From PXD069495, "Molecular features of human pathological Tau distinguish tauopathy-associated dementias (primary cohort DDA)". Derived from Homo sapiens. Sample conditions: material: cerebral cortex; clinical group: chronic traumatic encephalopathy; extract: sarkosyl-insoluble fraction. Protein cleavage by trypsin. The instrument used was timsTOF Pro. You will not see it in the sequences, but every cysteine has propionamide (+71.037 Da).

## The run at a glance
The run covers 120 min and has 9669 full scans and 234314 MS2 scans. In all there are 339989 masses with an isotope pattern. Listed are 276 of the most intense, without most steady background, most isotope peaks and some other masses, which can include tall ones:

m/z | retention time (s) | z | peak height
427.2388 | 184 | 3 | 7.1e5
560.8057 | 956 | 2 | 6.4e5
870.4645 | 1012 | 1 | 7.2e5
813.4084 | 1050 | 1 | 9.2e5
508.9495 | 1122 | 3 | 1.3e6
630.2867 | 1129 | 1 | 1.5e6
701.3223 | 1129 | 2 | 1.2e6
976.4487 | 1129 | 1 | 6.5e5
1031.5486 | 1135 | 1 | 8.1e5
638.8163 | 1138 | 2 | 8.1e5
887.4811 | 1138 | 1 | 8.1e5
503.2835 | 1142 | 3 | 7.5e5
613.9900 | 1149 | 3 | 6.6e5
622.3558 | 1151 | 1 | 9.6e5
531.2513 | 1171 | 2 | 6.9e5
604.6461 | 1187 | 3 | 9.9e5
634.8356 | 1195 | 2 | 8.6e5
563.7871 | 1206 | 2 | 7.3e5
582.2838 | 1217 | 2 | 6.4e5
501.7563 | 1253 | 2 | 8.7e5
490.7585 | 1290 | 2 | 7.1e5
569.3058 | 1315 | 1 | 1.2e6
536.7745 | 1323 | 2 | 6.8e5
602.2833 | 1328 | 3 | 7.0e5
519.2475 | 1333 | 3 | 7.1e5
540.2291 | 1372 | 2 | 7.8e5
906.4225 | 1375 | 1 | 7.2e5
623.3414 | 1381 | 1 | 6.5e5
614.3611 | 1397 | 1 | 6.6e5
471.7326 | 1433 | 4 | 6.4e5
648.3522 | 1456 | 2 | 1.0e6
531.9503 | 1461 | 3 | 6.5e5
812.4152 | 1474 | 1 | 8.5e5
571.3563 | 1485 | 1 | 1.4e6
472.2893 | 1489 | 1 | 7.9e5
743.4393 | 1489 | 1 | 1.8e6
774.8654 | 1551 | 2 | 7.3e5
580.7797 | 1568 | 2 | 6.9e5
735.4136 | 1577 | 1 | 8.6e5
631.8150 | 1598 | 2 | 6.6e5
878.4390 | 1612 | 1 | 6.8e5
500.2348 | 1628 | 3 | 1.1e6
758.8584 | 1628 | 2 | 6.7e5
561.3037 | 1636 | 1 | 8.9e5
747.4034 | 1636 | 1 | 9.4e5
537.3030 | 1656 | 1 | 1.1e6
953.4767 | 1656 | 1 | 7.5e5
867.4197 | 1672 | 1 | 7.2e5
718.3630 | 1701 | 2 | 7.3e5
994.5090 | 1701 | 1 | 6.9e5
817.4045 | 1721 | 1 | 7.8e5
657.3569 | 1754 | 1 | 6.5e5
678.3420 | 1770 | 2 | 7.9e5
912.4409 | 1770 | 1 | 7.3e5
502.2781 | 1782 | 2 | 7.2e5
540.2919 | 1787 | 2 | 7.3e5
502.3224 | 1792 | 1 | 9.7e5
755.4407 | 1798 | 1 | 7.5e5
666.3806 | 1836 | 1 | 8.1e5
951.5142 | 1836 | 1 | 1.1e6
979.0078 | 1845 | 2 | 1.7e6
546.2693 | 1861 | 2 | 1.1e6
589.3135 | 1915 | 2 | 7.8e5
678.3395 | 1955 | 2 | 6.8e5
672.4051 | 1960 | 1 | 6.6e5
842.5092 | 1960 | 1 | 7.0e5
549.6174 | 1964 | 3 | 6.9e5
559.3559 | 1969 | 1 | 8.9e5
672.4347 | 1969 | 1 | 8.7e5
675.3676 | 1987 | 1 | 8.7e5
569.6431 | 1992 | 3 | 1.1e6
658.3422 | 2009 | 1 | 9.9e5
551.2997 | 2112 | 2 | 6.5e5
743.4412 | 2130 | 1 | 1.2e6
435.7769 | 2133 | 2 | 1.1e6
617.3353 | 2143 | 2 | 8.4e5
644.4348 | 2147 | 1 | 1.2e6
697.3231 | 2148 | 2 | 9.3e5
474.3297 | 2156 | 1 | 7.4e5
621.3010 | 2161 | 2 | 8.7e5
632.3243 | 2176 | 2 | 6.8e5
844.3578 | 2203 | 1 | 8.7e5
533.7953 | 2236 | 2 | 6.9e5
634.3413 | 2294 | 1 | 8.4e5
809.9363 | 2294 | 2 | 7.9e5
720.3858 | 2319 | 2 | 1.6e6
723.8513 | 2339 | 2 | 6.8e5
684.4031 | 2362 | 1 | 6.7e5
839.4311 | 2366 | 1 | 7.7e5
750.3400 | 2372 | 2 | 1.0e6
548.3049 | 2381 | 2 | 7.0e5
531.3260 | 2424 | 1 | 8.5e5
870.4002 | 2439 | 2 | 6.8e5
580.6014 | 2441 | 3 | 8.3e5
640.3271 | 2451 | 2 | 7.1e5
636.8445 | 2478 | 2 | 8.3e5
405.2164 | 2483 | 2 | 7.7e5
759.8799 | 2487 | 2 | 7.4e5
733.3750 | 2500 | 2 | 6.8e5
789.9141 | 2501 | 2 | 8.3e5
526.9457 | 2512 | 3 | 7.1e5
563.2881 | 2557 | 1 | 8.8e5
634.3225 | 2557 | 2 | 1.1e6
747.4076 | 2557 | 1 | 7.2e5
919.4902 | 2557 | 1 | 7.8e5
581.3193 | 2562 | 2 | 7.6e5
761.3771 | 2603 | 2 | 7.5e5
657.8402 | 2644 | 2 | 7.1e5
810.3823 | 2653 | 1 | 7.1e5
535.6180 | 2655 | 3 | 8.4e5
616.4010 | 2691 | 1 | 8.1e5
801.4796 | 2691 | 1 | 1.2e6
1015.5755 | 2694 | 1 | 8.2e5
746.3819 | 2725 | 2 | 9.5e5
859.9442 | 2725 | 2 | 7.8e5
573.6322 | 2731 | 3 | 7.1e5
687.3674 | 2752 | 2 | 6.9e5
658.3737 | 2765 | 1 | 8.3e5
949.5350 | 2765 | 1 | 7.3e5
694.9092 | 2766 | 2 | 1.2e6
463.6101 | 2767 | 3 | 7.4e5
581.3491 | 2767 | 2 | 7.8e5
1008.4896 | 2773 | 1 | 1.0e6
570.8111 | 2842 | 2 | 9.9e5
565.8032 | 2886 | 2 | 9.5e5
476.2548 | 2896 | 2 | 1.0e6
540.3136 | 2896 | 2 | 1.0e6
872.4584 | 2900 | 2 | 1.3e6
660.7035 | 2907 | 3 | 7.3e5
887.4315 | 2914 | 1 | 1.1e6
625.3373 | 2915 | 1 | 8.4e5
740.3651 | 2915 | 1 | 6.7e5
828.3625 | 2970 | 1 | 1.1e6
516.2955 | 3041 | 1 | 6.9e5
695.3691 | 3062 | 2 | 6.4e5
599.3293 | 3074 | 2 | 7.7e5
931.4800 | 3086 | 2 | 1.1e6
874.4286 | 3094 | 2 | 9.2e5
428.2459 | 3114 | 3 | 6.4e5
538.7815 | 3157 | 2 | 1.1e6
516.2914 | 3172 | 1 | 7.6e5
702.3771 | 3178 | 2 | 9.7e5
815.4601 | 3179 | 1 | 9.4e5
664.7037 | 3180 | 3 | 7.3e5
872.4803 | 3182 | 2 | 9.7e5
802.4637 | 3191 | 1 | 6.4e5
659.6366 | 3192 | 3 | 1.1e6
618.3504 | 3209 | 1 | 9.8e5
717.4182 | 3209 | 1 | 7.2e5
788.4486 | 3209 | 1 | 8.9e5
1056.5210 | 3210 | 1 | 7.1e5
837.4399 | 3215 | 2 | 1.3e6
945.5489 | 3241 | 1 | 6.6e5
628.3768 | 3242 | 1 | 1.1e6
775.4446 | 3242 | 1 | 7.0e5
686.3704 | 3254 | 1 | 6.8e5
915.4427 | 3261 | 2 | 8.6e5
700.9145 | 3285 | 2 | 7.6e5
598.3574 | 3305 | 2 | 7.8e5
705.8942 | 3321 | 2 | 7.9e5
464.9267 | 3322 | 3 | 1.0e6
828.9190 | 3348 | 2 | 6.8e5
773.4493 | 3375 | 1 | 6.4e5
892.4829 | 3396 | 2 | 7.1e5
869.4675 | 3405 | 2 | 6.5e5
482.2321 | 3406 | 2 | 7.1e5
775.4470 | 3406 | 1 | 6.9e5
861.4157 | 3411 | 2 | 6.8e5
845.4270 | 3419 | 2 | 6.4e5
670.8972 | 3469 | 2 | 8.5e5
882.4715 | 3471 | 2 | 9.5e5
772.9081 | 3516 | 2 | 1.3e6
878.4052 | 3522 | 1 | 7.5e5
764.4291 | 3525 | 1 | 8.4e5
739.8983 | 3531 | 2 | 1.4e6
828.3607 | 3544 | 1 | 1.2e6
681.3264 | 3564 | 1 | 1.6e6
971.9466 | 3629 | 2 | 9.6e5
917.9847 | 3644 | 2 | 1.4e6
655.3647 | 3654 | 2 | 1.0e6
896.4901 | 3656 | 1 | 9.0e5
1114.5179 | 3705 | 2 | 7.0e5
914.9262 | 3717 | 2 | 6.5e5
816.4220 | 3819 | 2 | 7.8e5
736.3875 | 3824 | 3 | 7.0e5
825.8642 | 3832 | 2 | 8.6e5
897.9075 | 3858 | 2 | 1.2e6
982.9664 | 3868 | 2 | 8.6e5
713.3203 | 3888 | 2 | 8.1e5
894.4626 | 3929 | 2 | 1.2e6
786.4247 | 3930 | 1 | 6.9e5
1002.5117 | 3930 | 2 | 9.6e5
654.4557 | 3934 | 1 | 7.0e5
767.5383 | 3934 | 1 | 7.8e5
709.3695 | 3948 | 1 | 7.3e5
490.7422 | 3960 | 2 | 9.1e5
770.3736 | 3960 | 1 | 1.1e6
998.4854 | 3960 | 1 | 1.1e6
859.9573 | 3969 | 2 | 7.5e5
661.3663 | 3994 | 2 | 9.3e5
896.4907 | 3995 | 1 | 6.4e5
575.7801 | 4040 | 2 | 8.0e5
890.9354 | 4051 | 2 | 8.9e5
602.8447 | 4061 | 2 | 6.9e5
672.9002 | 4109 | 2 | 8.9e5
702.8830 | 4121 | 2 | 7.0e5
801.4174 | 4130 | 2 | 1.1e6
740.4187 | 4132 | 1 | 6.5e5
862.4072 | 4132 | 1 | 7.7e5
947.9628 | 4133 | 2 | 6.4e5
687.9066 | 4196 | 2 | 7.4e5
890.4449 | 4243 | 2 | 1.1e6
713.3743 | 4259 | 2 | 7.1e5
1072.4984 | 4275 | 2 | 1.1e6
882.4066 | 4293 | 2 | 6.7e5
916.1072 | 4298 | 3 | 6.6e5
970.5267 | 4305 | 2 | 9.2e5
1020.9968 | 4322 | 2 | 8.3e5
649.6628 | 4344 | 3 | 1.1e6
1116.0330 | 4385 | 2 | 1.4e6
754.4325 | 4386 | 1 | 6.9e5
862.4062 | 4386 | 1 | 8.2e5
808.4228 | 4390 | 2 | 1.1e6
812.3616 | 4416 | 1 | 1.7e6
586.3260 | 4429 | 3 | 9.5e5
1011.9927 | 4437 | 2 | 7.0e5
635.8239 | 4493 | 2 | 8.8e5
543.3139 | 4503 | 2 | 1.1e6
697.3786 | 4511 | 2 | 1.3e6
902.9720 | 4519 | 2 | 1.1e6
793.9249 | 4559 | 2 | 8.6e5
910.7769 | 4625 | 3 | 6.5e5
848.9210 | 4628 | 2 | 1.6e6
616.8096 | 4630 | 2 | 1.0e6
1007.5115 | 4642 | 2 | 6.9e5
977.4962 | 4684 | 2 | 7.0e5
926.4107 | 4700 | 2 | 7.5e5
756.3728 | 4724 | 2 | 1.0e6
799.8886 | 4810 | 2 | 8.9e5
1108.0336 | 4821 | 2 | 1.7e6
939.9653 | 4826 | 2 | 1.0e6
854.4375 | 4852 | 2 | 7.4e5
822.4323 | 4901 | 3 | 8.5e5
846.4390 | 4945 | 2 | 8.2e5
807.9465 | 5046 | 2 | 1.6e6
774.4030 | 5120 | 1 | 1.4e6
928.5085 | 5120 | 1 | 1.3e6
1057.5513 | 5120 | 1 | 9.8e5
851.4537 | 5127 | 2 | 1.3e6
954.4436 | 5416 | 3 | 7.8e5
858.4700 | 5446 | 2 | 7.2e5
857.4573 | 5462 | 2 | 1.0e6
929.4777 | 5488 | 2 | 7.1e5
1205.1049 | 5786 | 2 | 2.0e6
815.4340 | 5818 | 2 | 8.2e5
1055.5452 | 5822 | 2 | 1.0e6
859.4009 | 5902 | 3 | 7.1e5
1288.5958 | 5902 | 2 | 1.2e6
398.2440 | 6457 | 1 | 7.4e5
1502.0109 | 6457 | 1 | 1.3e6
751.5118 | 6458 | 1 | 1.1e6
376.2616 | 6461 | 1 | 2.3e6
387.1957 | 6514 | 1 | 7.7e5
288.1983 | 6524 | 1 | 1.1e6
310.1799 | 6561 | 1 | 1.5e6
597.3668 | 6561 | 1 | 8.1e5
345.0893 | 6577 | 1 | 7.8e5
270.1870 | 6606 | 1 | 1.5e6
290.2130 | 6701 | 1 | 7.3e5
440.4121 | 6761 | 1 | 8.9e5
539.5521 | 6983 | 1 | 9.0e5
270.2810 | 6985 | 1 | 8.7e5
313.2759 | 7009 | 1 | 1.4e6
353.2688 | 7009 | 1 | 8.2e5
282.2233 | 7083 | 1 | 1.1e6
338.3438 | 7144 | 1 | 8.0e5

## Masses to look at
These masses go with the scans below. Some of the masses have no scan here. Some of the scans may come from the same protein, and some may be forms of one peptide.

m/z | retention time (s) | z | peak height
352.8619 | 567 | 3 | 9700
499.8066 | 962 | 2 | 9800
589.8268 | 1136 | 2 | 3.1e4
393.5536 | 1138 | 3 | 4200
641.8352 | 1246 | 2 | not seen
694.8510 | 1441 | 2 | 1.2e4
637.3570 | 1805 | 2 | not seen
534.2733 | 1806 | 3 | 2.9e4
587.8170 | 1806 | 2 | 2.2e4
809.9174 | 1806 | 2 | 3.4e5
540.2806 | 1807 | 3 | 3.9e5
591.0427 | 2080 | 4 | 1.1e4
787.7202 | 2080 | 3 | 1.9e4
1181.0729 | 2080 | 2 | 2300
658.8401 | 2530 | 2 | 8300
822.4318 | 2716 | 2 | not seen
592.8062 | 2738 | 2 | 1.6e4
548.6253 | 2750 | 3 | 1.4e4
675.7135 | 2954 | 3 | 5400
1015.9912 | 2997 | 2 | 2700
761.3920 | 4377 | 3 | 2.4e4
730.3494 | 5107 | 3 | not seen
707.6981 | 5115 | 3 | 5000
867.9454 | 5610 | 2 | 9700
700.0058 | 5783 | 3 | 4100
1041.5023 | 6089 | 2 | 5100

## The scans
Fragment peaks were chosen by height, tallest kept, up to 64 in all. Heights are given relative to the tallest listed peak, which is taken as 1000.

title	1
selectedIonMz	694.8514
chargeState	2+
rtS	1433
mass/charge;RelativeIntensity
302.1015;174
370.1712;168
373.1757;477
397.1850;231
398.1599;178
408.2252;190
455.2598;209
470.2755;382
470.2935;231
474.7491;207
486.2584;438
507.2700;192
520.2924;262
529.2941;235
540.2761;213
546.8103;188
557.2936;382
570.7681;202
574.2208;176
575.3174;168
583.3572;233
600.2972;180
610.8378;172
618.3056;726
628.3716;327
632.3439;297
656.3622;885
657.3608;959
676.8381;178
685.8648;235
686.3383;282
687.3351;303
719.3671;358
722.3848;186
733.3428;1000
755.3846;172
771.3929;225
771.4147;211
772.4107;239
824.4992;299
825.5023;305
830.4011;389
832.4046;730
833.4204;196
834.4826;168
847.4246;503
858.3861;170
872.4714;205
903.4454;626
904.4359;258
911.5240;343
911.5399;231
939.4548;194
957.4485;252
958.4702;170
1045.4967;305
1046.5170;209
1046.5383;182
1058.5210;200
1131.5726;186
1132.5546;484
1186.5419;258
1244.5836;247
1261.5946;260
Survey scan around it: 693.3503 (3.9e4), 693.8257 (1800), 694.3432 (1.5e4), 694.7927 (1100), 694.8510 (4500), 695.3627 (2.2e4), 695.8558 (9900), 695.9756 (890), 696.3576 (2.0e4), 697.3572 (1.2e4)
Fragment matches:
y6	618.3056
y7 +N(+0.98)	733.3428
y8 +V	832.4046
y9 +A	903.4454
y11 +DI	1131.5726
b3 +KED	373.1757
b4 +I	486.2584
b5 +A	557.2936
b6 +V	656.3622
b7 +N(+0.98)	771.3929
b9 +GE	957.4485
y6-H2O	600.2972
b5-NH3	540.2761
b9-H2O	939.4548
a6	628.3716
precursor-NH3++	686.3383
int(N(+0.98)GE)	302.1015
Peptide call: KEDIAVN(+0.98)GEVEGK (very high)

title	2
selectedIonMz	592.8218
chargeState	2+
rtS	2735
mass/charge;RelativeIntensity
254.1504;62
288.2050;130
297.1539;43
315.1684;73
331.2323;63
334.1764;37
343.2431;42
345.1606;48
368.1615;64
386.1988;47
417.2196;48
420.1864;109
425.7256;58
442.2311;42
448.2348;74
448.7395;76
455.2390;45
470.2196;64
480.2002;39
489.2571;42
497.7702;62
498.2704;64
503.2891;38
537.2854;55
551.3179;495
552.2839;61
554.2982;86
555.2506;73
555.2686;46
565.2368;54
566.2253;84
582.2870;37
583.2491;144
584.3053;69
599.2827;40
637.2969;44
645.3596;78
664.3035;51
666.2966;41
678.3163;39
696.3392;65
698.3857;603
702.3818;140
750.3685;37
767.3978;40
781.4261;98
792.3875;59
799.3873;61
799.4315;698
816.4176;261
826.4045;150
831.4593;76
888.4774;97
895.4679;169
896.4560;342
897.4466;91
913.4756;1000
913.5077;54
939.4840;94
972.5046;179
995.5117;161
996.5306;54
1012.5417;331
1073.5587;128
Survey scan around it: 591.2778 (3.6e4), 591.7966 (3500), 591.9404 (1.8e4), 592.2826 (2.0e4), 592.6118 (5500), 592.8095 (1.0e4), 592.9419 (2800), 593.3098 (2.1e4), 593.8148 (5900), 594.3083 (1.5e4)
Fragment matches:
y3 +IAK	331.2323
y5 +GY	551.3179
y6 +F	698.3857
y7 +T	799.4315
y8 +N	913.4756
y9 +V	1012.5417
b4	386.1988
y7-H2O	781.4261
y8-H2O	895.4679
y8-NH3	896.4560
y8-H2O++	448.2348
y9-NH3	995.5117
y9-H2O++	497.7702
b3-H2O	254.1504
b5-NH3	470.2196
precursor-NH3++	584.3053
int(GYI)	334.1764
int(FGY)	368.1615
int(NTFG)	420.1864
y8-H2O++ M+1	448.7395
y9-H2O++ M+1	498.2704
Peptide call: ATVNTFGYIAK (very high)

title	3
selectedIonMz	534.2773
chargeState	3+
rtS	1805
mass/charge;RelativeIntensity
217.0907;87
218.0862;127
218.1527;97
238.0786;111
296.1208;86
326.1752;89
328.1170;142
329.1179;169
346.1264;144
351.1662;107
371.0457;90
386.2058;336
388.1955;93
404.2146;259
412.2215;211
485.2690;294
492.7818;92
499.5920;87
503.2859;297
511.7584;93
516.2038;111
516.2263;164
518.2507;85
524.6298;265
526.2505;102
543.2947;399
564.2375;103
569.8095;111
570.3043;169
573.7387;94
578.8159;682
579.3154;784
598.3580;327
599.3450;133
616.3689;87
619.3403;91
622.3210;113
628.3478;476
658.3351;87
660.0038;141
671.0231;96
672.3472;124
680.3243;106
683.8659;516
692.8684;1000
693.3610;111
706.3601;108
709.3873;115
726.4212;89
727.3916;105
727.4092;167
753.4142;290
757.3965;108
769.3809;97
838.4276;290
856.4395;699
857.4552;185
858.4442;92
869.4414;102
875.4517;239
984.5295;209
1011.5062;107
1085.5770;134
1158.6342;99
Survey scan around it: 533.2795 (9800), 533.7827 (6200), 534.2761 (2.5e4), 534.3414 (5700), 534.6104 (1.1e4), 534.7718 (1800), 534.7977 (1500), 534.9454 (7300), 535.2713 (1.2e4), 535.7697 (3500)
Fragment matches:
y2 +AK	218.1527
y4 +AD	404.2146
y5 +V	503.2859
y6 +L	616.3689
y7 +E(-18.01)	727.3916
y8 +E	856.4395
y9 +K	984.5295
y10 +T	1085.5770
y10++	543.2947
y11++ +A	578.8159
y12++ +V	628.3478
y13++ +E	692.8684
y14++ +E	757.3965
b3 +SEE	346.1264
b5 +VA	516.2263
y4-H2O	386.2058
y5-H2O	485.2690
y6-H2O	598.3580
y6-NH3	599.3450
y7-H2O	709.3873
y8-H2O	838.4276
y11-H2O++	569.8095
y11-NH3++	570.3043
y12-H2O++	619.3403
y13-H2O++	683.8659
b3-H2O	328.1170
y11++ M+1	579.3154
Peptide call: SEEVATKEE(-18.01)LVADAK (low); SEEVATKEELVAD(-18.01)AK (very low)
The doubt is over which residue is modified.

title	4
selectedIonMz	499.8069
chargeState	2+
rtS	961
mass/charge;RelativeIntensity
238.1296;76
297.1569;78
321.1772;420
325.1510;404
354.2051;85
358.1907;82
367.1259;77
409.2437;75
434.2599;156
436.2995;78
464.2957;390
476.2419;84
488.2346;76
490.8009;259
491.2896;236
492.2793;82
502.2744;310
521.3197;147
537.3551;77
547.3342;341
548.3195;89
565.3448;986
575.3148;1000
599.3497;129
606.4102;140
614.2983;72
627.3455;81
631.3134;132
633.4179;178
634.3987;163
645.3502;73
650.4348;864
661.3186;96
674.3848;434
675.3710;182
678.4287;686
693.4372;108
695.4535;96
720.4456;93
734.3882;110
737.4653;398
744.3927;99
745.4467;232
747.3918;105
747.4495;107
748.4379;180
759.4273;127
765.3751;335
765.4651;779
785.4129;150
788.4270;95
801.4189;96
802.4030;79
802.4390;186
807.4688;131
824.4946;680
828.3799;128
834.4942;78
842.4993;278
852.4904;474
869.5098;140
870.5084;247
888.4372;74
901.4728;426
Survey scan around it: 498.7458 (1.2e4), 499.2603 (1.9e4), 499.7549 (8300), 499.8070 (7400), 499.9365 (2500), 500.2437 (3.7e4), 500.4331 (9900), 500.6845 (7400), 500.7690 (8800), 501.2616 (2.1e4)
Fragment matches:
y3 +SSK	321.1772
y4 +I	434.2599
y7 +PIT	745.4467
y8 +P	842.4993
b4	464.2957
b5 +T	565.3448
b6 +I	678.4287
b7 +S	765.4651
b8 +S	852.4904
y8-H2O	824.4946
b5-H2O	547.3342
b5-NH3	548.3195
b7-H2O	747.4495
b7-NH3	748.4379
b8-H2O	834.4942
a4	436.2995
a6	650.4348
a7	737.4653
precursor-H2O++	490.8009
precursor-NH3++	491.2896
int(PPIT)	409.2437
Peptide call: RPPITISSK (very high)

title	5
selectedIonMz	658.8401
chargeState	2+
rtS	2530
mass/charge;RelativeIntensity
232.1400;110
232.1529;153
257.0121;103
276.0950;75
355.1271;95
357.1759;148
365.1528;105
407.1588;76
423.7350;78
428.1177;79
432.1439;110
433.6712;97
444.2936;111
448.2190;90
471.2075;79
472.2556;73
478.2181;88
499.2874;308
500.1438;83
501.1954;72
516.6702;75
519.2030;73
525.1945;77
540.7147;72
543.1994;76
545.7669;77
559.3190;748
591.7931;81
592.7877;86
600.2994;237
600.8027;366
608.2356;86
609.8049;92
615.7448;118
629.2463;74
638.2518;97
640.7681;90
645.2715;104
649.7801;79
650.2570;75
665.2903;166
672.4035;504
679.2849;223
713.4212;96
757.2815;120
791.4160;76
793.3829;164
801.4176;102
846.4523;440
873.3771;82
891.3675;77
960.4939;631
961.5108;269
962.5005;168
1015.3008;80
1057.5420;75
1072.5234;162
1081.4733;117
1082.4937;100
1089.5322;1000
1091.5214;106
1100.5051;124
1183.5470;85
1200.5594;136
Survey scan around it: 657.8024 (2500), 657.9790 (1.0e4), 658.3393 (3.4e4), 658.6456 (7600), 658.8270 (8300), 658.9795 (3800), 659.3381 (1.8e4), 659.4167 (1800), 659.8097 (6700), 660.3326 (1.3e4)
Fragment matches:
y2 +GR	232.1400
y4 +LV	444.2936
y5 +D	559.3190
y6 +I	672.4035
y7 +C	846.4523
y7++	423.7350
y8 +N	960.4939
y9 +E	1089.5322
b3 +VQE	357.1759
b5 +NC	645.2715
b7 +ID	873.3771
y9-NH3	1072.5234
y10-NH3	1200.5594
y10-H2O++	600.2994
Peptide call: VQENCIDLVGR (very high)

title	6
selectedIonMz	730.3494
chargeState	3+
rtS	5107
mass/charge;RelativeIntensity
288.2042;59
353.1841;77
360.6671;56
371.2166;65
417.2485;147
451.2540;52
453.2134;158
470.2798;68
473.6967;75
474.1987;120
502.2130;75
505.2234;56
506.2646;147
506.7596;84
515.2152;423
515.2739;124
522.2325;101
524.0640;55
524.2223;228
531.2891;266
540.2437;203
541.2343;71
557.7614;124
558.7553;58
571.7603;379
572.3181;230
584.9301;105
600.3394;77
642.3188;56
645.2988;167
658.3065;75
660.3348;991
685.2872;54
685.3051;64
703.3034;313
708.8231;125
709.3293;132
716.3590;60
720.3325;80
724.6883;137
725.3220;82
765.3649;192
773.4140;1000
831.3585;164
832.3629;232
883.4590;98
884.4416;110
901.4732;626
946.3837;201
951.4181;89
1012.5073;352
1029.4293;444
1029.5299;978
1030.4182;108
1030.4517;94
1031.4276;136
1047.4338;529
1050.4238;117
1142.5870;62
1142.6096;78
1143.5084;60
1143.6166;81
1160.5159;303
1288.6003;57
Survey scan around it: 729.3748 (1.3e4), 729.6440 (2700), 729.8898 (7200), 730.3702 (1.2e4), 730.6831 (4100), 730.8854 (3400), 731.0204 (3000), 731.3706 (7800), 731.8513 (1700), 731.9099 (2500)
Fragment matches:
y2 +LR	288.2042
y3 +E	417.2485
y4 +N	531.2891
y5 +E	660.3348
y6 +L	773.4140
y7 +Q	901.4732
y8 +Q	1029.5299
y8++	515.2739
y9 +I	1142.6096
b4	453.2134
b5 +S	540.2437
b6 +Y	703.3034
b7 +Q	831.3585
b8 +D	946.3837
b8++	473.6967
b9 +T	1047.4338
b9++	524.2223
b10 +I	1160.5159
b11 +Q	1288.6003
b12++ +Q	708.8231
b13++ +L	765.3649
b16++ +ENE	951.4181
y5-H2O	642.3188
y7-H2O	883.4590
y7-NH3	884.4416
y8-NH3	1012.5073
y8-H2O++	506.2646
y8-NH3++	506.7596
b5-H2O	522.2325
b6-H2O	685.2872
b9-H2O	1029.4293
b9-NH3	1030.4182
b9-H2O++	515.2152
b10-NH3	1143.5084
b10-H2O++	571.7603
precursor-NH3+++	724.6883
b12++ M+1	709.3293
b9-NH3 M+1	1031.4276
y9 M+1	1143.6166
Peptide call: HDLSSYQDTIQQLENELR (very high)

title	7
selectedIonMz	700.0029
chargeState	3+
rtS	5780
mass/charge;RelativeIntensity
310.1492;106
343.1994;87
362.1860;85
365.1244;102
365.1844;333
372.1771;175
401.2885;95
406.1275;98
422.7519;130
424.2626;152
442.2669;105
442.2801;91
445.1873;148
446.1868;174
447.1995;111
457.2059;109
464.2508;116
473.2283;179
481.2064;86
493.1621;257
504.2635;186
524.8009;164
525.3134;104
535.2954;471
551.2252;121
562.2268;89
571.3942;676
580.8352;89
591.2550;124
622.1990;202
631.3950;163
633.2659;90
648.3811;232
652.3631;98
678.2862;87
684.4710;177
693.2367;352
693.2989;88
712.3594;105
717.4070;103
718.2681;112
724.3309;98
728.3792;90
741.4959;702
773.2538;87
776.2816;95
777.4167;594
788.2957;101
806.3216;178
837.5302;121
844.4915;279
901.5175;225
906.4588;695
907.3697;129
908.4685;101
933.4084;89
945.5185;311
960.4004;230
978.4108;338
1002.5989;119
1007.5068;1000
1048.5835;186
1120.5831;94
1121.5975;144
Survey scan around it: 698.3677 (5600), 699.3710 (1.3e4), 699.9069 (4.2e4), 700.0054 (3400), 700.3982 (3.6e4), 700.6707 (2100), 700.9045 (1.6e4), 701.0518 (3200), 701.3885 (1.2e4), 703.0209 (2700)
Fragment matches:
y3 +SMK	365.1844
y4 +V	464.2508
y5 +A	535.2954
y6 +L	648.3811
y7 +E	777.4167
y8 +E	906.4588
y9 +T	1007.5068
y9++	504.2635
y10 +I	1120.5831
b4	493.1621
b5 +E	622.1990
b6 +A	693.2367
b7 +L	806.3216
b8 +T	907.3697
b9 +A	978.4108
b9-H2O	960.4004
int(EEL)	372.1771
int(EM(+15.99)E)	406.1275
Peptide call: SEM(+15.99)EEALTAITEELAVSMK (very high)

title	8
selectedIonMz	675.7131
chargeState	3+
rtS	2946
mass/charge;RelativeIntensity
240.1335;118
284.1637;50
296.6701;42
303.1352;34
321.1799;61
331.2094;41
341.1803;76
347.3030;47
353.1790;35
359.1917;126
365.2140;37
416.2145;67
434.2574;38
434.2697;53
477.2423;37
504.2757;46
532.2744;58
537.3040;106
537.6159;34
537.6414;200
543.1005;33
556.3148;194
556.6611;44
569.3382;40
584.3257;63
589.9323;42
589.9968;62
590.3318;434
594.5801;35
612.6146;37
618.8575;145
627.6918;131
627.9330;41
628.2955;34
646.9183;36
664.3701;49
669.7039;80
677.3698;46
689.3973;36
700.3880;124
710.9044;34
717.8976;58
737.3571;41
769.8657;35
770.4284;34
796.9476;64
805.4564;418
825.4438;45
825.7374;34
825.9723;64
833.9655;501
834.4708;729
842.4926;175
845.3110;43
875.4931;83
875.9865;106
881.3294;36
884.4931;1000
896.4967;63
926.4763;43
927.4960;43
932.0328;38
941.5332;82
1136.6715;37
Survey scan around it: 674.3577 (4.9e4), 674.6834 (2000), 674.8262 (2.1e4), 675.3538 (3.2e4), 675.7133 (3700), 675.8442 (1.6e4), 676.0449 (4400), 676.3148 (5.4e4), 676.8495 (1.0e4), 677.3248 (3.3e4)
Compared with scan 4, the neutral mass is about 1026.52 Da heavier. The peaks in common include that scan's y3, y4 and y8.
Fragment matches:
y3 +SSK	321.1799
y4 +I	434.2574
y8	842.4926
y11++ +THR	618.8575
y12++ +Y	700.3880
y14++ +PL	805.4564
y15++ +G	833.9655
y16++ +T	884.4931
y16+++	589.9968
y17+++ +I	627.6918
b4	359.1917
b5 +G	416.2145
b17++	896.4967
y14-NH3++	796.9476
y15-NH3++	825.4438
y16-H2O++	875.4931
y16-NH3++	875.9865
y17-H2O++	932.0328
b3-H2O	240.1335
b4-H2O	341.1803
precursor-H2O+++	669.7039
y15++ M+1	834.4708
Peptide call: GSITGPLYTHRPPITISSK (very high)

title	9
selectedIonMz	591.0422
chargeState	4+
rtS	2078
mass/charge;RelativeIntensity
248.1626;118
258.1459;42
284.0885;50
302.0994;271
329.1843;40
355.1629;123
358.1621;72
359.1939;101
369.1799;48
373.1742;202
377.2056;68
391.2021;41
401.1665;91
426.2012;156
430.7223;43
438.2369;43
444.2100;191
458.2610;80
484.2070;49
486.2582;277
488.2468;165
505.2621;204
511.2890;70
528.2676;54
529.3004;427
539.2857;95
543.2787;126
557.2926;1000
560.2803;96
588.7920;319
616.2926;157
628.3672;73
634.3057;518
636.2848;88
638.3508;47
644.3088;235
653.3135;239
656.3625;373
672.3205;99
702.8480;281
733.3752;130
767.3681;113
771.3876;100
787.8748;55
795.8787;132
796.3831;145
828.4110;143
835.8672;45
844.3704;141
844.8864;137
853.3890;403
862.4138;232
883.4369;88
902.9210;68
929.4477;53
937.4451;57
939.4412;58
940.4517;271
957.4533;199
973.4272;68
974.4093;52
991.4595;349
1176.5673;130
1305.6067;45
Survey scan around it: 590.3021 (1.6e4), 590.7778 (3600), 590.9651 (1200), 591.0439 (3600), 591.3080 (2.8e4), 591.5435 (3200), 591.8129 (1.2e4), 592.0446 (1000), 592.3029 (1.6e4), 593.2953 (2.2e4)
Relative to scan 1, the neutral mass is about 972.45 Da heavier. Recurring here: scan 1's b3, b4, b5, b6, b7 and b9.
Fragment matches:
y2 +TK	248.1626
y3 +E	377.2056
y4 +Q	505.2621
y5 +E	634.3057
y6 +V	733.3752
y7 +E	862.4138
y8 +E	991.4595
y9++ +K	560.2803
y10 +G	1176.5673
y10++	588.7920
y11 +E	1305.6067
y11++	653.3135
y12++ +V	702.8480
y13++ +E	767.3681
y14++ +G	795.8787
y15++ +N(+0.98)	853.3890
y16++ +V	902.9210
b2 +KE	258.1459
b3 +D	373.1742
b4 +I	486.2582
b5 +A	557.2926
b6 +V	656.3625
b7 +N(+0.98)	771.3876
b8 +G	828.4110
b9 +E	957.4533
y3-H2O	359.1939
y5-H2O	616.2926
y11-H2O++	644.3088
y15-NH3++	844.8864
y17-H2O++	929.4477
b3-H2O	355.1629
b5-H2O	539.2857
b6-H2O	638.3508
b9-H2O	939.4412
a4	458.2610
a5	529.3004
a6	628.3672
int(N(+0.98)GE-H2O)	284.0885
int(N(+0.98)GE)	302.0994
int(EDI)	358.1621
int(VN(+0.98)GE)	401.1665
int(EGKE)	444.2100
y14++ M+1	796.3831
Peptide call: KEDIAVN(+0.98)GEVEGKEEVEQETK (very high)

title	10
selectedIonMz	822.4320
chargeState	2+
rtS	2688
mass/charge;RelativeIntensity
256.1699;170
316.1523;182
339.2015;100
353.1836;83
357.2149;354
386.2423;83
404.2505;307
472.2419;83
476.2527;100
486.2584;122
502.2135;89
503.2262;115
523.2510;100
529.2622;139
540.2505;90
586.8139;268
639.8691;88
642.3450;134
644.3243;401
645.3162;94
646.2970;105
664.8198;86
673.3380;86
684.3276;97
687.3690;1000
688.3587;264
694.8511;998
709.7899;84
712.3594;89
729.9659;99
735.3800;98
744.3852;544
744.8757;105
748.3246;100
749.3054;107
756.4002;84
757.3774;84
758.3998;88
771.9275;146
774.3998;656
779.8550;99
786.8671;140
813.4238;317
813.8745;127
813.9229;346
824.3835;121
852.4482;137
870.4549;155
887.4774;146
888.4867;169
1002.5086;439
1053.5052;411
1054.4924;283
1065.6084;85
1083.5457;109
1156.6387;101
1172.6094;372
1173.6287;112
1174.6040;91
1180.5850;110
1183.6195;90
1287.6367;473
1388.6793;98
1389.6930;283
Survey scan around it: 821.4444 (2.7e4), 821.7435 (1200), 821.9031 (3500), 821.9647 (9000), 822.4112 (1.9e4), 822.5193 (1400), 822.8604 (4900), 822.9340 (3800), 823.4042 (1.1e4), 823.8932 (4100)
Fragment matches:
y3 +EKK	404.2505
y6 +PAD	687.3690
y7 +S	774.3998
y8 +L	887.4774
y9 +D	1002.5086
y11 +GL	1172.6094
y11++	586.8139
y12 +N(+0.98)	1287.6367
y12++	644.3243
y13 +T	1388.6793
y13++	694.8511
y14++ +V	744.3852
b3 +GVV	256.1699
b4 +T	357.2149
b5 +N(+0.98)	472.2419
b6 +G	529.2622
b7 +L	642.3450
b8 +D	757.3774
b9 +L	870.4549
y3-H2O	386.2423
y7-H2O	756.4002
y14-H2O++	735.3800
b4-H2O	339.2015
b9-H2O	852.4482
precursor-H2O++	813.4238
precursor-NH3++	813.9229
int(VTN(+0.98))	316.1523
Peptide call: GVVTN(+0.98)GLDLSPADEKK (very high)

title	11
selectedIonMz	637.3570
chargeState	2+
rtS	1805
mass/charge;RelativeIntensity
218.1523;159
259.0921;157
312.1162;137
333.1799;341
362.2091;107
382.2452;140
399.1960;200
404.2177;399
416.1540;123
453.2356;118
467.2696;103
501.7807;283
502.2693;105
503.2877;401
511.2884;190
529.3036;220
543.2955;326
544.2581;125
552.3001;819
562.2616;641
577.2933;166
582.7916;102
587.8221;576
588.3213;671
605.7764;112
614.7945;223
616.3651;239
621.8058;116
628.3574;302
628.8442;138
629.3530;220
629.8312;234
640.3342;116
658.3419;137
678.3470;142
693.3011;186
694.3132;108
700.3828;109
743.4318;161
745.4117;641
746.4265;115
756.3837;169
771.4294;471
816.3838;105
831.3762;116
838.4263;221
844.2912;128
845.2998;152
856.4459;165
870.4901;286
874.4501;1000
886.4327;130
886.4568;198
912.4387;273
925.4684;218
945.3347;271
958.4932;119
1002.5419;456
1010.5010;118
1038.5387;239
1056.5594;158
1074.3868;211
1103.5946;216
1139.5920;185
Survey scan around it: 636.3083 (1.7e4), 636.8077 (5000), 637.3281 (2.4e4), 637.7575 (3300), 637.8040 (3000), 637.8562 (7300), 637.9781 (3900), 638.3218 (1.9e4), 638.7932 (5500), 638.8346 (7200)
Fragment matches:
y2 +AK	218.1523
y3 +D	333.1799
y4 +A	404.2177
y5 +V	503.2877
y6 +L	616.3651
y7 +E	745.4117
y8 +E	874.4501
y9 +K	1002.5419
y9++	501.7807
y10 +T	1103.5946
y10++	552.3001
y11++ +A	587.8221
b5	529.3036
b6 +E	658.3419
b7 +L	771.4294
b8 +V	870.4901
b10 +AD	1056.5594
y8-H2O	856.4459
y10-H2O++	543.2955
b4-H2O	382.2452
b5-H2O	511.2884
b6-H2O	640.3342
b10-H2O	1038.5387
a7	743.4318
precursor-H2O++	628.3574
precursor-NH3++	628.8442
int(EE)	259.0921
y11++ M+1	588.3213
Peptide call: VATKEELVADAK (very high)

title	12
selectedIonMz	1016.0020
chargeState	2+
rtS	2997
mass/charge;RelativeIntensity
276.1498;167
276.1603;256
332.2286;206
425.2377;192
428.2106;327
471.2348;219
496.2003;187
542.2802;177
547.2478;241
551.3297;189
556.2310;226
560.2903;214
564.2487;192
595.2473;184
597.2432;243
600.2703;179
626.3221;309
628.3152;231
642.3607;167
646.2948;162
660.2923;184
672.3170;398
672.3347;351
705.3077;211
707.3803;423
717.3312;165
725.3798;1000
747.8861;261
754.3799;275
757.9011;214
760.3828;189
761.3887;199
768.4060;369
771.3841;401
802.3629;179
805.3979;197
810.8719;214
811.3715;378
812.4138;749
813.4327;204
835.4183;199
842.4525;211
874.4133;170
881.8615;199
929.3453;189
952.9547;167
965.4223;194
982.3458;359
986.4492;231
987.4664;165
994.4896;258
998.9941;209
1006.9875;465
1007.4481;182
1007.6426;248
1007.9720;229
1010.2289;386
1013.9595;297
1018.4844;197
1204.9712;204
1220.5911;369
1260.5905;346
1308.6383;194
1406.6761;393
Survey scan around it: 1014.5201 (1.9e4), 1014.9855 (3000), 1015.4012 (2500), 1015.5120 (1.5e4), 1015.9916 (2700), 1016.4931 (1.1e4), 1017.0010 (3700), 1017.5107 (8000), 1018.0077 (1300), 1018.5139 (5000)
Fragment matches: no ion series assigned
Peptide call: no confident match

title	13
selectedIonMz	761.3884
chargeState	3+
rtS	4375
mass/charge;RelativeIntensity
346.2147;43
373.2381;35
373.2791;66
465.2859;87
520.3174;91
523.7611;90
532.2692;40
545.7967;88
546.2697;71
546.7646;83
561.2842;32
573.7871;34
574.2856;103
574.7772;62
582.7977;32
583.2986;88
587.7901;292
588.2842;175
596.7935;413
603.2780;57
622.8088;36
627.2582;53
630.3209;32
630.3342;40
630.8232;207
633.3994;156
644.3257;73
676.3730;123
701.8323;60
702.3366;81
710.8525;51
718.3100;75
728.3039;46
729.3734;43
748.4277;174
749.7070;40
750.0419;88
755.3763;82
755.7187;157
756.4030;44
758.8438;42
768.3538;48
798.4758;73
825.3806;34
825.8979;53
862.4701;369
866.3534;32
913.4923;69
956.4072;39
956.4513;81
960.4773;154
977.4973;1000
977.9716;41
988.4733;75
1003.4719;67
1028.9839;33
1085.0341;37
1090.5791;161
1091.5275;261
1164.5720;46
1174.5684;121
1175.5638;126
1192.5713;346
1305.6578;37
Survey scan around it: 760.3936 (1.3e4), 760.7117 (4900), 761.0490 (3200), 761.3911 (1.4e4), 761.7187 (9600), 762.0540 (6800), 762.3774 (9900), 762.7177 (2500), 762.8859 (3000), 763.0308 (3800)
Fragment matches:
y4	346.2147
y11	1091.5275
y11++	546.2697
y12 +T	1192.5713
y12++	596.7935
b10	1090.5791
b10++	545.7967
y12-H2O	1174.5684
y12-NH3	1175.5638
y12-H2O++	587.7901
y12-NH3++	588.2842
b18-NH3++	960.4773
precursor-H2O+++	755.3763
precursor-NH3+++	755.7187
Peptide call: VADFGLSRLMTGDTYTAHAGAK (low)

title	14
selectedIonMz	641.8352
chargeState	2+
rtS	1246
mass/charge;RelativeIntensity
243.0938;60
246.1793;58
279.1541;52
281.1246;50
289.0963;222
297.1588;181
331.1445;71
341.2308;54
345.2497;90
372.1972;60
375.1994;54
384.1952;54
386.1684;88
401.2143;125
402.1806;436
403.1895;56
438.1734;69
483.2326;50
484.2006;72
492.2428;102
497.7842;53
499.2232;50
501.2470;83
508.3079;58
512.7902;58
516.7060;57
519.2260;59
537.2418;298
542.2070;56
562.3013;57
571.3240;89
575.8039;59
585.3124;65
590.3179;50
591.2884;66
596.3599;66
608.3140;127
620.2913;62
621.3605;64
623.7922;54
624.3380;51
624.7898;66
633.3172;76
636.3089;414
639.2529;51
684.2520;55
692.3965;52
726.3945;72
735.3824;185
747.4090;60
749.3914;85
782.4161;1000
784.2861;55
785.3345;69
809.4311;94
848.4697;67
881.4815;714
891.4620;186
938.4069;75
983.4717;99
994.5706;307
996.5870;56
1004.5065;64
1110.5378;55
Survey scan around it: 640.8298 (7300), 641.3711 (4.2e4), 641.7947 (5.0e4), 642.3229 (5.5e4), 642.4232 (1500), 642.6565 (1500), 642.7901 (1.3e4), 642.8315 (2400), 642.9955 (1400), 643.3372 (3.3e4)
Fragment matches:
y2 +VK	246.1793
y3 +V	345.2497
y5 +NH	596.3599
y7 +GE	782.4161
y8 +V	881.4815
y9 +L	994.5706
y9++	497.7842
b2 +NC	289.0963
b3 +L	402.1806
b4 +V	501.2470
b8	938.4069
y10-H2O++	575.8039
b4-H2O	483.2326
precursor-NH3++	633.3172
int(GENH)	438.1734
Peptide call: NCLVGENHVVK (very high)

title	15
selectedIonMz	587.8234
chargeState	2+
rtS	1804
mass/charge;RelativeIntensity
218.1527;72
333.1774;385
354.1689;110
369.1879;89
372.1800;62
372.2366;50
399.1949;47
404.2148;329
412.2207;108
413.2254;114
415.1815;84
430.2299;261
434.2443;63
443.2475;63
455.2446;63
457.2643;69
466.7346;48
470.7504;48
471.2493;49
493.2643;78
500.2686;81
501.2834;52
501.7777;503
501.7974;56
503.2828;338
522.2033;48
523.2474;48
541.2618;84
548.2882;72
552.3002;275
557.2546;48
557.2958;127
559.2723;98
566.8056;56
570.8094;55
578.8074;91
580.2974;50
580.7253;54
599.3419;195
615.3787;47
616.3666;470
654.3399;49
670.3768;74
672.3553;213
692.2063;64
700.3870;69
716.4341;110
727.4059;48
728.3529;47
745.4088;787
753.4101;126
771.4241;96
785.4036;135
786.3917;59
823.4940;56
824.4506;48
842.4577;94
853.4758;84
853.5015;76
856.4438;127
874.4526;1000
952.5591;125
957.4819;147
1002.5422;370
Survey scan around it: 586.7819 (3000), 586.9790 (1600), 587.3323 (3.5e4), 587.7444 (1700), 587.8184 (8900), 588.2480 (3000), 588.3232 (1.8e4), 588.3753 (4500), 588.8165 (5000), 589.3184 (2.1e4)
Relative to scan 11, the neutral mass is about 99.07 Da lighter. The peaks in common include scan 11's y4, y5, y6, y7, y8, y9, y9++ and y10++. Shifted by that mass: that scan's b5 to 430.2299 (b4 here), b6 to 559.2723 (b5 here), b7 to 672.3553 (b6 here), b8 to 771.4241 (b7 here), b10 to 957.4819 (b9 here).
Fragment matches:
y2 +AK	218.1527
y3 +D	333.1774
y4 +A	404.2148
y5 +V	503.2828
y6 +L	616.3666
y7 +E	745.4088
y8 +E	874.4526
y9 +K	1002.5422
y9++	501.7777
y10++ +T	552.3002
b4	430.2299
b5 +E	559.2723
b6 +L	672.3553
b7 +V	771.4241
b8 +A	842.4577
b9 +D	957.4819
y6-NH3	599.3419
y7-H2O	727.4059
y8-H2O	856.4438
y9-NH3++	493.2643
b4-H2O	412.2207
b5-H2O	541.2618
b6-H2O	654.3399
b7-H2O	753.4101
b8-H2O	824.4506
b8-NH3++	413.2254
int(KEEL)	500.2686
Peptide call: ATKEELVADAK (very high)

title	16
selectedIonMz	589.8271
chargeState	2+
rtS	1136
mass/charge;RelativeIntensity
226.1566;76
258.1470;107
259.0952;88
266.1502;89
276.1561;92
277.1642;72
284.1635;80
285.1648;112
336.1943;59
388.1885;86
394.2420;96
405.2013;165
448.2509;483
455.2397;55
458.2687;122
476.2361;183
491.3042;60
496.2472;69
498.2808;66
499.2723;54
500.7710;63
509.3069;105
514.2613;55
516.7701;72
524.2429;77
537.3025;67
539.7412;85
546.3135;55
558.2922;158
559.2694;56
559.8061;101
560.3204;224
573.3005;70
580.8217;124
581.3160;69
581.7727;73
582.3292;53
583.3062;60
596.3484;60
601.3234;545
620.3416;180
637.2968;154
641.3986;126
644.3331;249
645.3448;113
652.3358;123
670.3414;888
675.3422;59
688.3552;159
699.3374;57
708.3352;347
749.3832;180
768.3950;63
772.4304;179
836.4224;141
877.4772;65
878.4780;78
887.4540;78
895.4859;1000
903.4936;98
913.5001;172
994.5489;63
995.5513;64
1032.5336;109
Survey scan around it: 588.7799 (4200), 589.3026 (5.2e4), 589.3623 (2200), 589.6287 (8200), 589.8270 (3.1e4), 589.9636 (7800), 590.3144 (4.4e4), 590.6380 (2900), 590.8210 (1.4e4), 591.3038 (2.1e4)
Fragment matches:
y2 +EK	276.1561
y3 +E	405.2013
y5 +PV	601.3234
y6 +S(-18.01)	670.3414
y8 +PK	895.4859
y8++	448.2509
y9 +V	994.5489
y10++ +P	546.3135
b3 +SPV	284.1635
b5 +PK	509.3069
b9	903.4936
b10 +E	1032.5336
b10++	516.7701
y2-H2O	258.1470
y5-H2O	583.3062
y6-H2O	652.3358
y8-H2O	877.4772
y8-NH3	878.4780
y10-H2O++	537.3025
b3-H2O	266.1502
b5-H2O	491.3042
b6-H2O	560.3204
precursor-H2O++	580.8217
precursor-NH3++	581.3160
int(PK)	226.1566
int(EE)	259.0952
int(VPKS(-18.01))	394.2420
int(PKS(-18.01)PVE)	620.3416
y9 M+1	995.5513
Peptide call: SPVPKS(-18.01)PVEEK (high)

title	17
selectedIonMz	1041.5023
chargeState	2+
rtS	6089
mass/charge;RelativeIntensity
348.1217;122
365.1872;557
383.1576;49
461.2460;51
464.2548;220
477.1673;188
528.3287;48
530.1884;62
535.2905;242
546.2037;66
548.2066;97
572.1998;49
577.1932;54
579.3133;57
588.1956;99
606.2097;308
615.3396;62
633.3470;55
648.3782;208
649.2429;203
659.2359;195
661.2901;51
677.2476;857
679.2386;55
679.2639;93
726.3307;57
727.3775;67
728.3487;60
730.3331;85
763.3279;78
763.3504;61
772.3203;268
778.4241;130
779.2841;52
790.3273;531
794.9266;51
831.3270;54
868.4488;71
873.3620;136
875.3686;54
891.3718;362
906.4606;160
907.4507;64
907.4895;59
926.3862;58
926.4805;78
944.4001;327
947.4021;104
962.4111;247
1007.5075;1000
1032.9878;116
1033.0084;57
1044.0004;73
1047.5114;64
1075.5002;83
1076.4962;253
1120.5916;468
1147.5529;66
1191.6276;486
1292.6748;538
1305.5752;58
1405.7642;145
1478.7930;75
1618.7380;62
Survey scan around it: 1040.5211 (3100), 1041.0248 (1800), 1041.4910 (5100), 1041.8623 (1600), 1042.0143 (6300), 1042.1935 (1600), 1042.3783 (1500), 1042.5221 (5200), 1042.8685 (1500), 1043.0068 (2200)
Compared with scan 7, this peptide measures about 16.00 Da lighter. The peaks in common include that scan's y3, y4, y5, y6, y8, y9 and y10. Shifted by that mass: that scan's b4 to 477.1673, b5 to 606.2097, b6 to 677.2476, b7 to 790.3273, b8 to 891.3718.
Fragment matches:
y3 +SMK	365.1872
y4 +V	464.2548
y5 +A	535.2905
y6 +L	648.3782
y8 +EE	906.4606
y9 +T	1007.5075
y10 +I	1120.5916
y11 +A	1191.6276
y12 +T	1292.6748
y13 +L	1405.7642
b3 +SEM	348.1217
b4 +E	477.1673
b5 +E	606.2097
b6 +A	677.2476
b7 +L	790.3273
b8 +T	891.3718
b9 +A	962.4111
b10 +I	1075.5002
b12 +TE	1305.5752
b15 +ELA	1618.7380
b5-H2O	588.1956
b6-H2O	659.2359
b7-H2O	772.3203
b8-H2O	873.3620
b9-H2O	944.4001
precursor-NH3++	1032.9878
Peptide call: SEMEEALTAITEELAVSMK (very high)

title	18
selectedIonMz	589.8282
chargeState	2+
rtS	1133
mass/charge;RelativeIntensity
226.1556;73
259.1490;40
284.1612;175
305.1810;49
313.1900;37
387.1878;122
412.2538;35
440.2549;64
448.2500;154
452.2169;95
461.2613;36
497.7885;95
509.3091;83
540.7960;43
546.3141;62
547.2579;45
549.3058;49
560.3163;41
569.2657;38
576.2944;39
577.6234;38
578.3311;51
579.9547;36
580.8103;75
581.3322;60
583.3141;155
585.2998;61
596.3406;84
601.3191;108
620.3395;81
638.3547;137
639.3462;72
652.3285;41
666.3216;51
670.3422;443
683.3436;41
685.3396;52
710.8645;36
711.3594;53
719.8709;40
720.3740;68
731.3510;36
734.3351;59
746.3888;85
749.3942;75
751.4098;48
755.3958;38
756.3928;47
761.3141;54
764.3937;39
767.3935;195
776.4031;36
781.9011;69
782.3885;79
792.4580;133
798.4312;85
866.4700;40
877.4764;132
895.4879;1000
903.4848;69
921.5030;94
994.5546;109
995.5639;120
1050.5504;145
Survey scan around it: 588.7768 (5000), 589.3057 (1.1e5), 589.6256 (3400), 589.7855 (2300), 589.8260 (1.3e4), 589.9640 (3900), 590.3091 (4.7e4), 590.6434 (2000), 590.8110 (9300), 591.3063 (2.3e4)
Same precursor as scan 16 and at about the same time. A modification may sit on another residue here, which would move the fragments between the two sites. Recurring here: scan 16's b3, b5, y6, y8, y8++, y9 and y10++.
Fragment matches:
y3 +EE(-18.01)K	387.1878
y5 +PV	583.3141
y6 +S	670.3422
y7 +K	798.4312
y8 +P	895.4879
y8++	448.2500
y9 +V	994.5546
y9++	497.7885
y10++ +P	546.3141
b3 +SPV	284.1612
b5 +PK	509.3091
b6 +S	596.3406
b8 +PV	792.4580
b9 +E	921.5030
b9++	461.2613
y6-H2O	652.3285
y8-H2O	877.4764
b6-H2O	578.3311
b9-H2O	903.4848
precursor-H2O++	580.8103
int(PK)	226.1556
int(PKS)	313.1900
int(VPKS)	412.2538
int(PKSPVE)	638.3547
y9 M+1	995.5639
Peptide call: SPVPKSPVEE(-18.01)K (moderate); SPVPKSPVE(-18.01)EK (very low)
The doubt is over which residue is modified.

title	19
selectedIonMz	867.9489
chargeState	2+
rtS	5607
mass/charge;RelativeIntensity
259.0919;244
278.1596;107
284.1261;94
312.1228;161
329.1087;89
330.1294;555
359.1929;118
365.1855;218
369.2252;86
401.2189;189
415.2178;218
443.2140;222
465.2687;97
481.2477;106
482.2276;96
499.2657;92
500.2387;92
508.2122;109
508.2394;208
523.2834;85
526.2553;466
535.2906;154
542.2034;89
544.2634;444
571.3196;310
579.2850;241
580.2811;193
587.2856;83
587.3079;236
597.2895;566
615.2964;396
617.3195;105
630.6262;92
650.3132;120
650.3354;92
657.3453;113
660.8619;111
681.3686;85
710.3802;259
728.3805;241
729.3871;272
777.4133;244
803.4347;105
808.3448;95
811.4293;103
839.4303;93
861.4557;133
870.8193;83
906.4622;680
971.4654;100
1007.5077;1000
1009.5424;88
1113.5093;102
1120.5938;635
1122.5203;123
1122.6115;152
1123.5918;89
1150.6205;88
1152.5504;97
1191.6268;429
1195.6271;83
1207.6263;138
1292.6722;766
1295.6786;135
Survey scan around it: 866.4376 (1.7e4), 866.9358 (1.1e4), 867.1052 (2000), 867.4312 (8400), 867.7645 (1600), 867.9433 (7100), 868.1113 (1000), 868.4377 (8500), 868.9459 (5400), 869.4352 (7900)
Against scan 17, this peptide measures about 347.11 Da lighter. Recurring here: scan 17's y3, y5, y8, y9, y10, y11 and y12. Moved by the same mass: that scan's b7 to 443.2140 (b4 here), b8 to 544.2634 (b5 here), b9 to 615.2964 (b6 here), b10 to 728.3805 (b7 here).
Fragment matches:
y3 +SMK	365.1855
y5 +AV	535.2906
y7 +EL	777.4133
y8 +E	906.4622
y9 +T	1007.5077
y10 +I	1120.5938
y11 +A	1191.6268
y12 +T	1292.6722
y15++ +EAL	803.4347
b2 +EE	259.0919
b3 +A	330.1294
b4 +L	443.2140
b5 +T	544.2634
b6 +A	615.2964
b7 +I	728.3805
y11-H2O++	587.3079
b3-H2O	312.1228
b5-H2O	526.2553
b6-H2O	597.2895
b7-H2O	710.3802
b8-H2O	811.4293
a4	415.2178
Peptide call: EEALTAITEELAVSMK (very high)

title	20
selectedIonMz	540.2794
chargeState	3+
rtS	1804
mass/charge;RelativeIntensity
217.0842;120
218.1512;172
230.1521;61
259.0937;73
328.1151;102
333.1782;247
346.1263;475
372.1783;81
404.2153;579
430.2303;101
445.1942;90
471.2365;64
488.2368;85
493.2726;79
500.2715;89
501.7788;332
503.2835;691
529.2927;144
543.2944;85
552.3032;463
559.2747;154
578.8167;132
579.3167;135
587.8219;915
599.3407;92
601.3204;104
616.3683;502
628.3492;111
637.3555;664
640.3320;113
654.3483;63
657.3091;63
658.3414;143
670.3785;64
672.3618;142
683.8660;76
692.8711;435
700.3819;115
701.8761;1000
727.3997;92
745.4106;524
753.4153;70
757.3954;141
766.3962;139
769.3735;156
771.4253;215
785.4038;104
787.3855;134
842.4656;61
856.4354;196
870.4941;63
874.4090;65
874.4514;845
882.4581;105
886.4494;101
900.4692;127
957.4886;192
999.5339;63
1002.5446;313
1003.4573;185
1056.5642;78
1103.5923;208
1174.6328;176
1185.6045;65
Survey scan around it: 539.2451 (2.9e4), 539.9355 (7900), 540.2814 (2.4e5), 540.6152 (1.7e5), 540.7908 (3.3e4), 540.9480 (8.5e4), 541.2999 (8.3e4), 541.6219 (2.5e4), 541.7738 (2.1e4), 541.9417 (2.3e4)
Relative to scan 11, the neutral mass is about 345.12 Da heavier. Shared peaks include that scan's y6, y7, y8, y9, y9++, y10, y10++ and y11++. Shifted by that mass: scan 11's b5 to 874.4090 (b8 here), b6 to 1003.4573 (b9 here).
Fragment matches:
y2 +AK	218.1512
y3 +D	333.1782
y4 +A	404.2153
y5 +V	503.2835
y6 +L	616.3683
y7 +E	745.4106
y8 +E	874.4514
y9 +K	1002.5446
y9++	501.7788
y10 +T	1103.5923
y10++	552.3032
y11 +A	1174.6328
y11++	587.8219
y12++ +V	637.3555
y13++ +E	701.8761
y14++ +E	766.3962
b2 +SE	217.0842
b3 +E	346.1263
b4 +V	445.1942
b8	874.4090
b9 +E	1003.4573
y6-NH3	599.3407
y7-H2O	727.3997
y8-H2O	856.4354
y10-H2O++	543.2944
y11-H2O++	578.8167
y12-H2O++	628.3492
y13-H2O++	692.8711
y14-H2O++	757.3954
b3-H2O	328.1151
int(TK)	230.1521
int(EE)	259.0937
int(EEL)	372.1783
int(ATKE)	430.2303
int(TKEE)	488.2368
int(KEEL)	500.2715
y11-H2O++ M+1	579.3167
Peptide call: SEEVATKEELVADAK (very high)

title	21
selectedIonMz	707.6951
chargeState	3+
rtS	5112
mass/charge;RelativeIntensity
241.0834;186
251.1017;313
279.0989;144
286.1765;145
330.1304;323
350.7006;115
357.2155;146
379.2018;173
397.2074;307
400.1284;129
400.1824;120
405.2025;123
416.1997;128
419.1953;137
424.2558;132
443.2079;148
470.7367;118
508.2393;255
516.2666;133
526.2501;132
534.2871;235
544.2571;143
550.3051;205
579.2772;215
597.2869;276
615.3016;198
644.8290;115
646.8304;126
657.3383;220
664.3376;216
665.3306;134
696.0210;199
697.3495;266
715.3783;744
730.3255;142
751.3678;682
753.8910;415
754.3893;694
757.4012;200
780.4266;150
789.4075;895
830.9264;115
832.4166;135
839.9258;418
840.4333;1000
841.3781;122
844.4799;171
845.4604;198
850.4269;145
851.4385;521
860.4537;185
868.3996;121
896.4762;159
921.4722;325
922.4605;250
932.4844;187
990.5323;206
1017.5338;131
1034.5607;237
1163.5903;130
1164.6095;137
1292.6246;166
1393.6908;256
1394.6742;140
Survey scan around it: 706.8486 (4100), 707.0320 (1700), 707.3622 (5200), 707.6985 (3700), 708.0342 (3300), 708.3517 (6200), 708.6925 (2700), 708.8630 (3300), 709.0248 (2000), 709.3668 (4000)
Compared with scan 19, this peptide measures about 386.18 Da heavier. The peaks in common include scan 19's b3, b4, b5 and b6. Moved by the same mass: that scan's y3 to 751.3678 (y6 here), y5 to 921.4722 (y8 here), y7 to 1163.5903 (y10 here), y8 to 1292.6246 (y11 here), y9 to 1393.6908 (y12 here).
Fragment matches:
y3 +EEK	405.2025
y5 +MK	664.3376
y6 +S	751.3678
y7 +V	850.4269
y8 +A	921.4722
y9 +L	1034.5607
y10 +E	1163.5903
y11 +E	1292.6246
y11++	646.8304
y12 +T	1393.6908
y12++	697.3495
y13++ +I	753.8910
y14++ +A	789.4075
y15++ +T	839.9258
y16++ +L	896.4762
b3 +EEA	330.1304
b4 +L	443.2079
b5 +T	544.2571
b6 +A	615.3016
y4-NH3	516.2666
y7-H2O	832.4166
y9-NH3	1017.5338
y15-H2O++	830.9264
b2-H2O	241.0834
b5-H2O	526.2501
b6-H2O	597.2869
int(ALT)	286.1765
int(ALTA)	357.2155
y13++ M+1	754.3893
Peptide call: EEALTAITEELAVSMKEEK (very high)

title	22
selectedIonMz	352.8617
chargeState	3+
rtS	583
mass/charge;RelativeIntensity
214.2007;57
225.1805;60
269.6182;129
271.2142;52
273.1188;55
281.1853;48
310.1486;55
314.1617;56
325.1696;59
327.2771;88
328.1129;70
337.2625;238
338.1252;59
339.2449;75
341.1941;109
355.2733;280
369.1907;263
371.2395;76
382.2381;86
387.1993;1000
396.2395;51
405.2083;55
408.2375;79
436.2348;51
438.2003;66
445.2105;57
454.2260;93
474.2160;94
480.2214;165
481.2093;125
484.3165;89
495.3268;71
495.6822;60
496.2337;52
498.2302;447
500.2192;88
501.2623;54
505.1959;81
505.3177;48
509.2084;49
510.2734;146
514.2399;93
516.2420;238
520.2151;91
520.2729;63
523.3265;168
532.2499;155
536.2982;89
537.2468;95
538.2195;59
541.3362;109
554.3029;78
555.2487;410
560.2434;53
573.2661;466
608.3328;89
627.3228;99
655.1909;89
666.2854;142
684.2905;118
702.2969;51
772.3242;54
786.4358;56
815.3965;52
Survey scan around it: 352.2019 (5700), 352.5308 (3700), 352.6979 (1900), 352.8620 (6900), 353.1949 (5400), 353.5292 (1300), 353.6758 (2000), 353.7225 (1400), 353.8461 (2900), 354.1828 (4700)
Fragment matches:
y3 +ET(-18.01)R	387.1993
y4 +E	516.2420
y5 +G	573.2661
y6 +E	702.2969
y7 +L	815.3965
b3 +KLL	355.2733
b4 +E	484.3165
b5 +G	541.3362
y3-H2O	369.1907
y4-H2O	498.2302
y5-H2O	555.2487
y6-H2O	684.2905
b3-H2O	337.2625
b5-H2O	523.3265
a3	327.2771
Peptide call: KLLEGEET(-18.01)R (low); KLLEGEE(-18.01)TR (very low)
The doubt is over which residue is modified.

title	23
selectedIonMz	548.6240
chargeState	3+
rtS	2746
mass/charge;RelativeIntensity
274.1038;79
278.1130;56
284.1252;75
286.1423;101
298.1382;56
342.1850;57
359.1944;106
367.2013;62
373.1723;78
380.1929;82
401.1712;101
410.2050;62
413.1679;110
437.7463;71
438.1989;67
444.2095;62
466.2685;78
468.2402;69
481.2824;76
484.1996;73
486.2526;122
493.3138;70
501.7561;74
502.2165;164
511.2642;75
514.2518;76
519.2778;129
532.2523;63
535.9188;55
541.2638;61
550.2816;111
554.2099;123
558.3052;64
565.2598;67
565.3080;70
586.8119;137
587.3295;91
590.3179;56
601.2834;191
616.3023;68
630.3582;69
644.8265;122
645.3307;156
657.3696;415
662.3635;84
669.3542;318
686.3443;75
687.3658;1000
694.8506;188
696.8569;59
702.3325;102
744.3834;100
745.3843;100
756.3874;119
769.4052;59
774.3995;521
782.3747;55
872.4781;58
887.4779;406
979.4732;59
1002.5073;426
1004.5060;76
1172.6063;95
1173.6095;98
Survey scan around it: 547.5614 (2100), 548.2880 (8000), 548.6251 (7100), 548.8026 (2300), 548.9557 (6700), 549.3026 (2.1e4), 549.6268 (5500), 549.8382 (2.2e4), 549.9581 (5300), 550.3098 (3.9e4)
Same neutral mass as scan 10, at another charge. Recurring here: that scan's y6, y7, y8, y9, y11, y11++, y13++ and y14++.
Fragment matches:
y4	519.2778
y5 +A	590.3179
y6 +P	687.3658
y7 +S	774.3995
y8 +L	887.4779
y9 +D	1002.5073
y9++	501.7561
y10++ +L	558.3052
y11 +G	1172.6063
y11++	586.8119
y13++ +TN(+0.98)	694.8506
y14++ +V	744.3834
y6-H2O	669.3542
y7-H2O	756.3874
y13-NH3++	686.3443
int(TN(+0.98)G)	274.1038
int(PAD)	284.1252
int(N(+0.98)GL)	286.1423
int(DEK)	373.1723
int(PADE)	413.1679
int(ADEK)	444.2095
int(PADEK)	541.2638
y11 M+1	1173.6095
Peptide call: GVVTN(+0.98)GLDLSPADEKK (very high)

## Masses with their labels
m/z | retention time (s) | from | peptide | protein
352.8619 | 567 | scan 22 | KLLEGEET(-18.01)R (site uncertain) | NEFM (or a close relative)
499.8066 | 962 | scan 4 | RPPITISSK | NEFM
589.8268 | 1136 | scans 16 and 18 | SPVPKS(-18.01)PVEEK | NEFM
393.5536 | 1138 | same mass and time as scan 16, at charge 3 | SPVPKS(-18.01)PVEEK | NEFM
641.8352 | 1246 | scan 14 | NCLVGENHVVK | ABL2
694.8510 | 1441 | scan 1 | KEDIAVN(+0.98)GEVEGK | NEFM
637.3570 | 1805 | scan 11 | VATKEELVADAK | NEFM
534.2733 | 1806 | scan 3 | SEEVATKEE(-18.01)LVADAK (site uncertain) | NEFM
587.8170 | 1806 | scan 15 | ATKEELVADAK | NEFM
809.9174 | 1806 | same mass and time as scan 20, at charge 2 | SEEVATKEELVADAK | NEFM
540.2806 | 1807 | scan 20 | SEEVATKEELVADAK | NEFM
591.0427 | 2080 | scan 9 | KEDIAVN(+0.98)GEVEGKEEVEQETK | NEFM
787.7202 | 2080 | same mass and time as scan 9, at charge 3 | KEDIAVN(+0.98)GEVEGKEEVEQETK | NEFM
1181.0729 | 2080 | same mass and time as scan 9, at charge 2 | KEDIAVN(+0.98)GEVEGKEEVEQETK | NEFM
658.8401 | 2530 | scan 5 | VQENCIDLVGR | SF3B1
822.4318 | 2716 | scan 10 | GVVTN(+0.98)GLDLSPADEKK | NEFM
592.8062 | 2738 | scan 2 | ATVNTFGYIAK | SF3B1
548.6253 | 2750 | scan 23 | GVVTN(+0.98)GLDLSPADEKK | NEFM
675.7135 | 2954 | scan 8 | GSITGPLYTHRPPITISSK | NEFM
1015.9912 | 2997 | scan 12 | unknown | -
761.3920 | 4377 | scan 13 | VADFGLSRLMTGDTYTAHAGAK (uncertain) | ABL2 (or a close relative), if the peptide is right
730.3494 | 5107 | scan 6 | HDLSSYQDTIQQLENELR | NEFM
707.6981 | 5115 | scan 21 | EEALTAITEELAVSMKEEK | NEFM
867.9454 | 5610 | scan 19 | EEALTAITEELAVSMK | NEFM
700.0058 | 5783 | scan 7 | SEM(+15.99)EEALTAITEELAVSMK | NEFM
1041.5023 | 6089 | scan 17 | SEMEEALTAITEELAVSMK | NEFM

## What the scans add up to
- Scans 1, 3, 4, 6, 7, 8, 9, 10, 11, 15, 16, 17, 18, 19, 20, 21, 22 and 23: 14 peptides of Neurofilament medium polypeptide (NEFM, P07197). These scans cover residues 354-371, 403-411, 417-435, 467-488, 592-606, 615-625, 797-817 and 828-843 of its 916 residues. 1 of the peptides could also come from a close relative.
- Scans 2 and 5: 2 peptides of Splicing factor 3B subunit 1 (SF3B1, O75533). These scans cover residues 1031-1041 and 1076-1086 of its 1304 residues.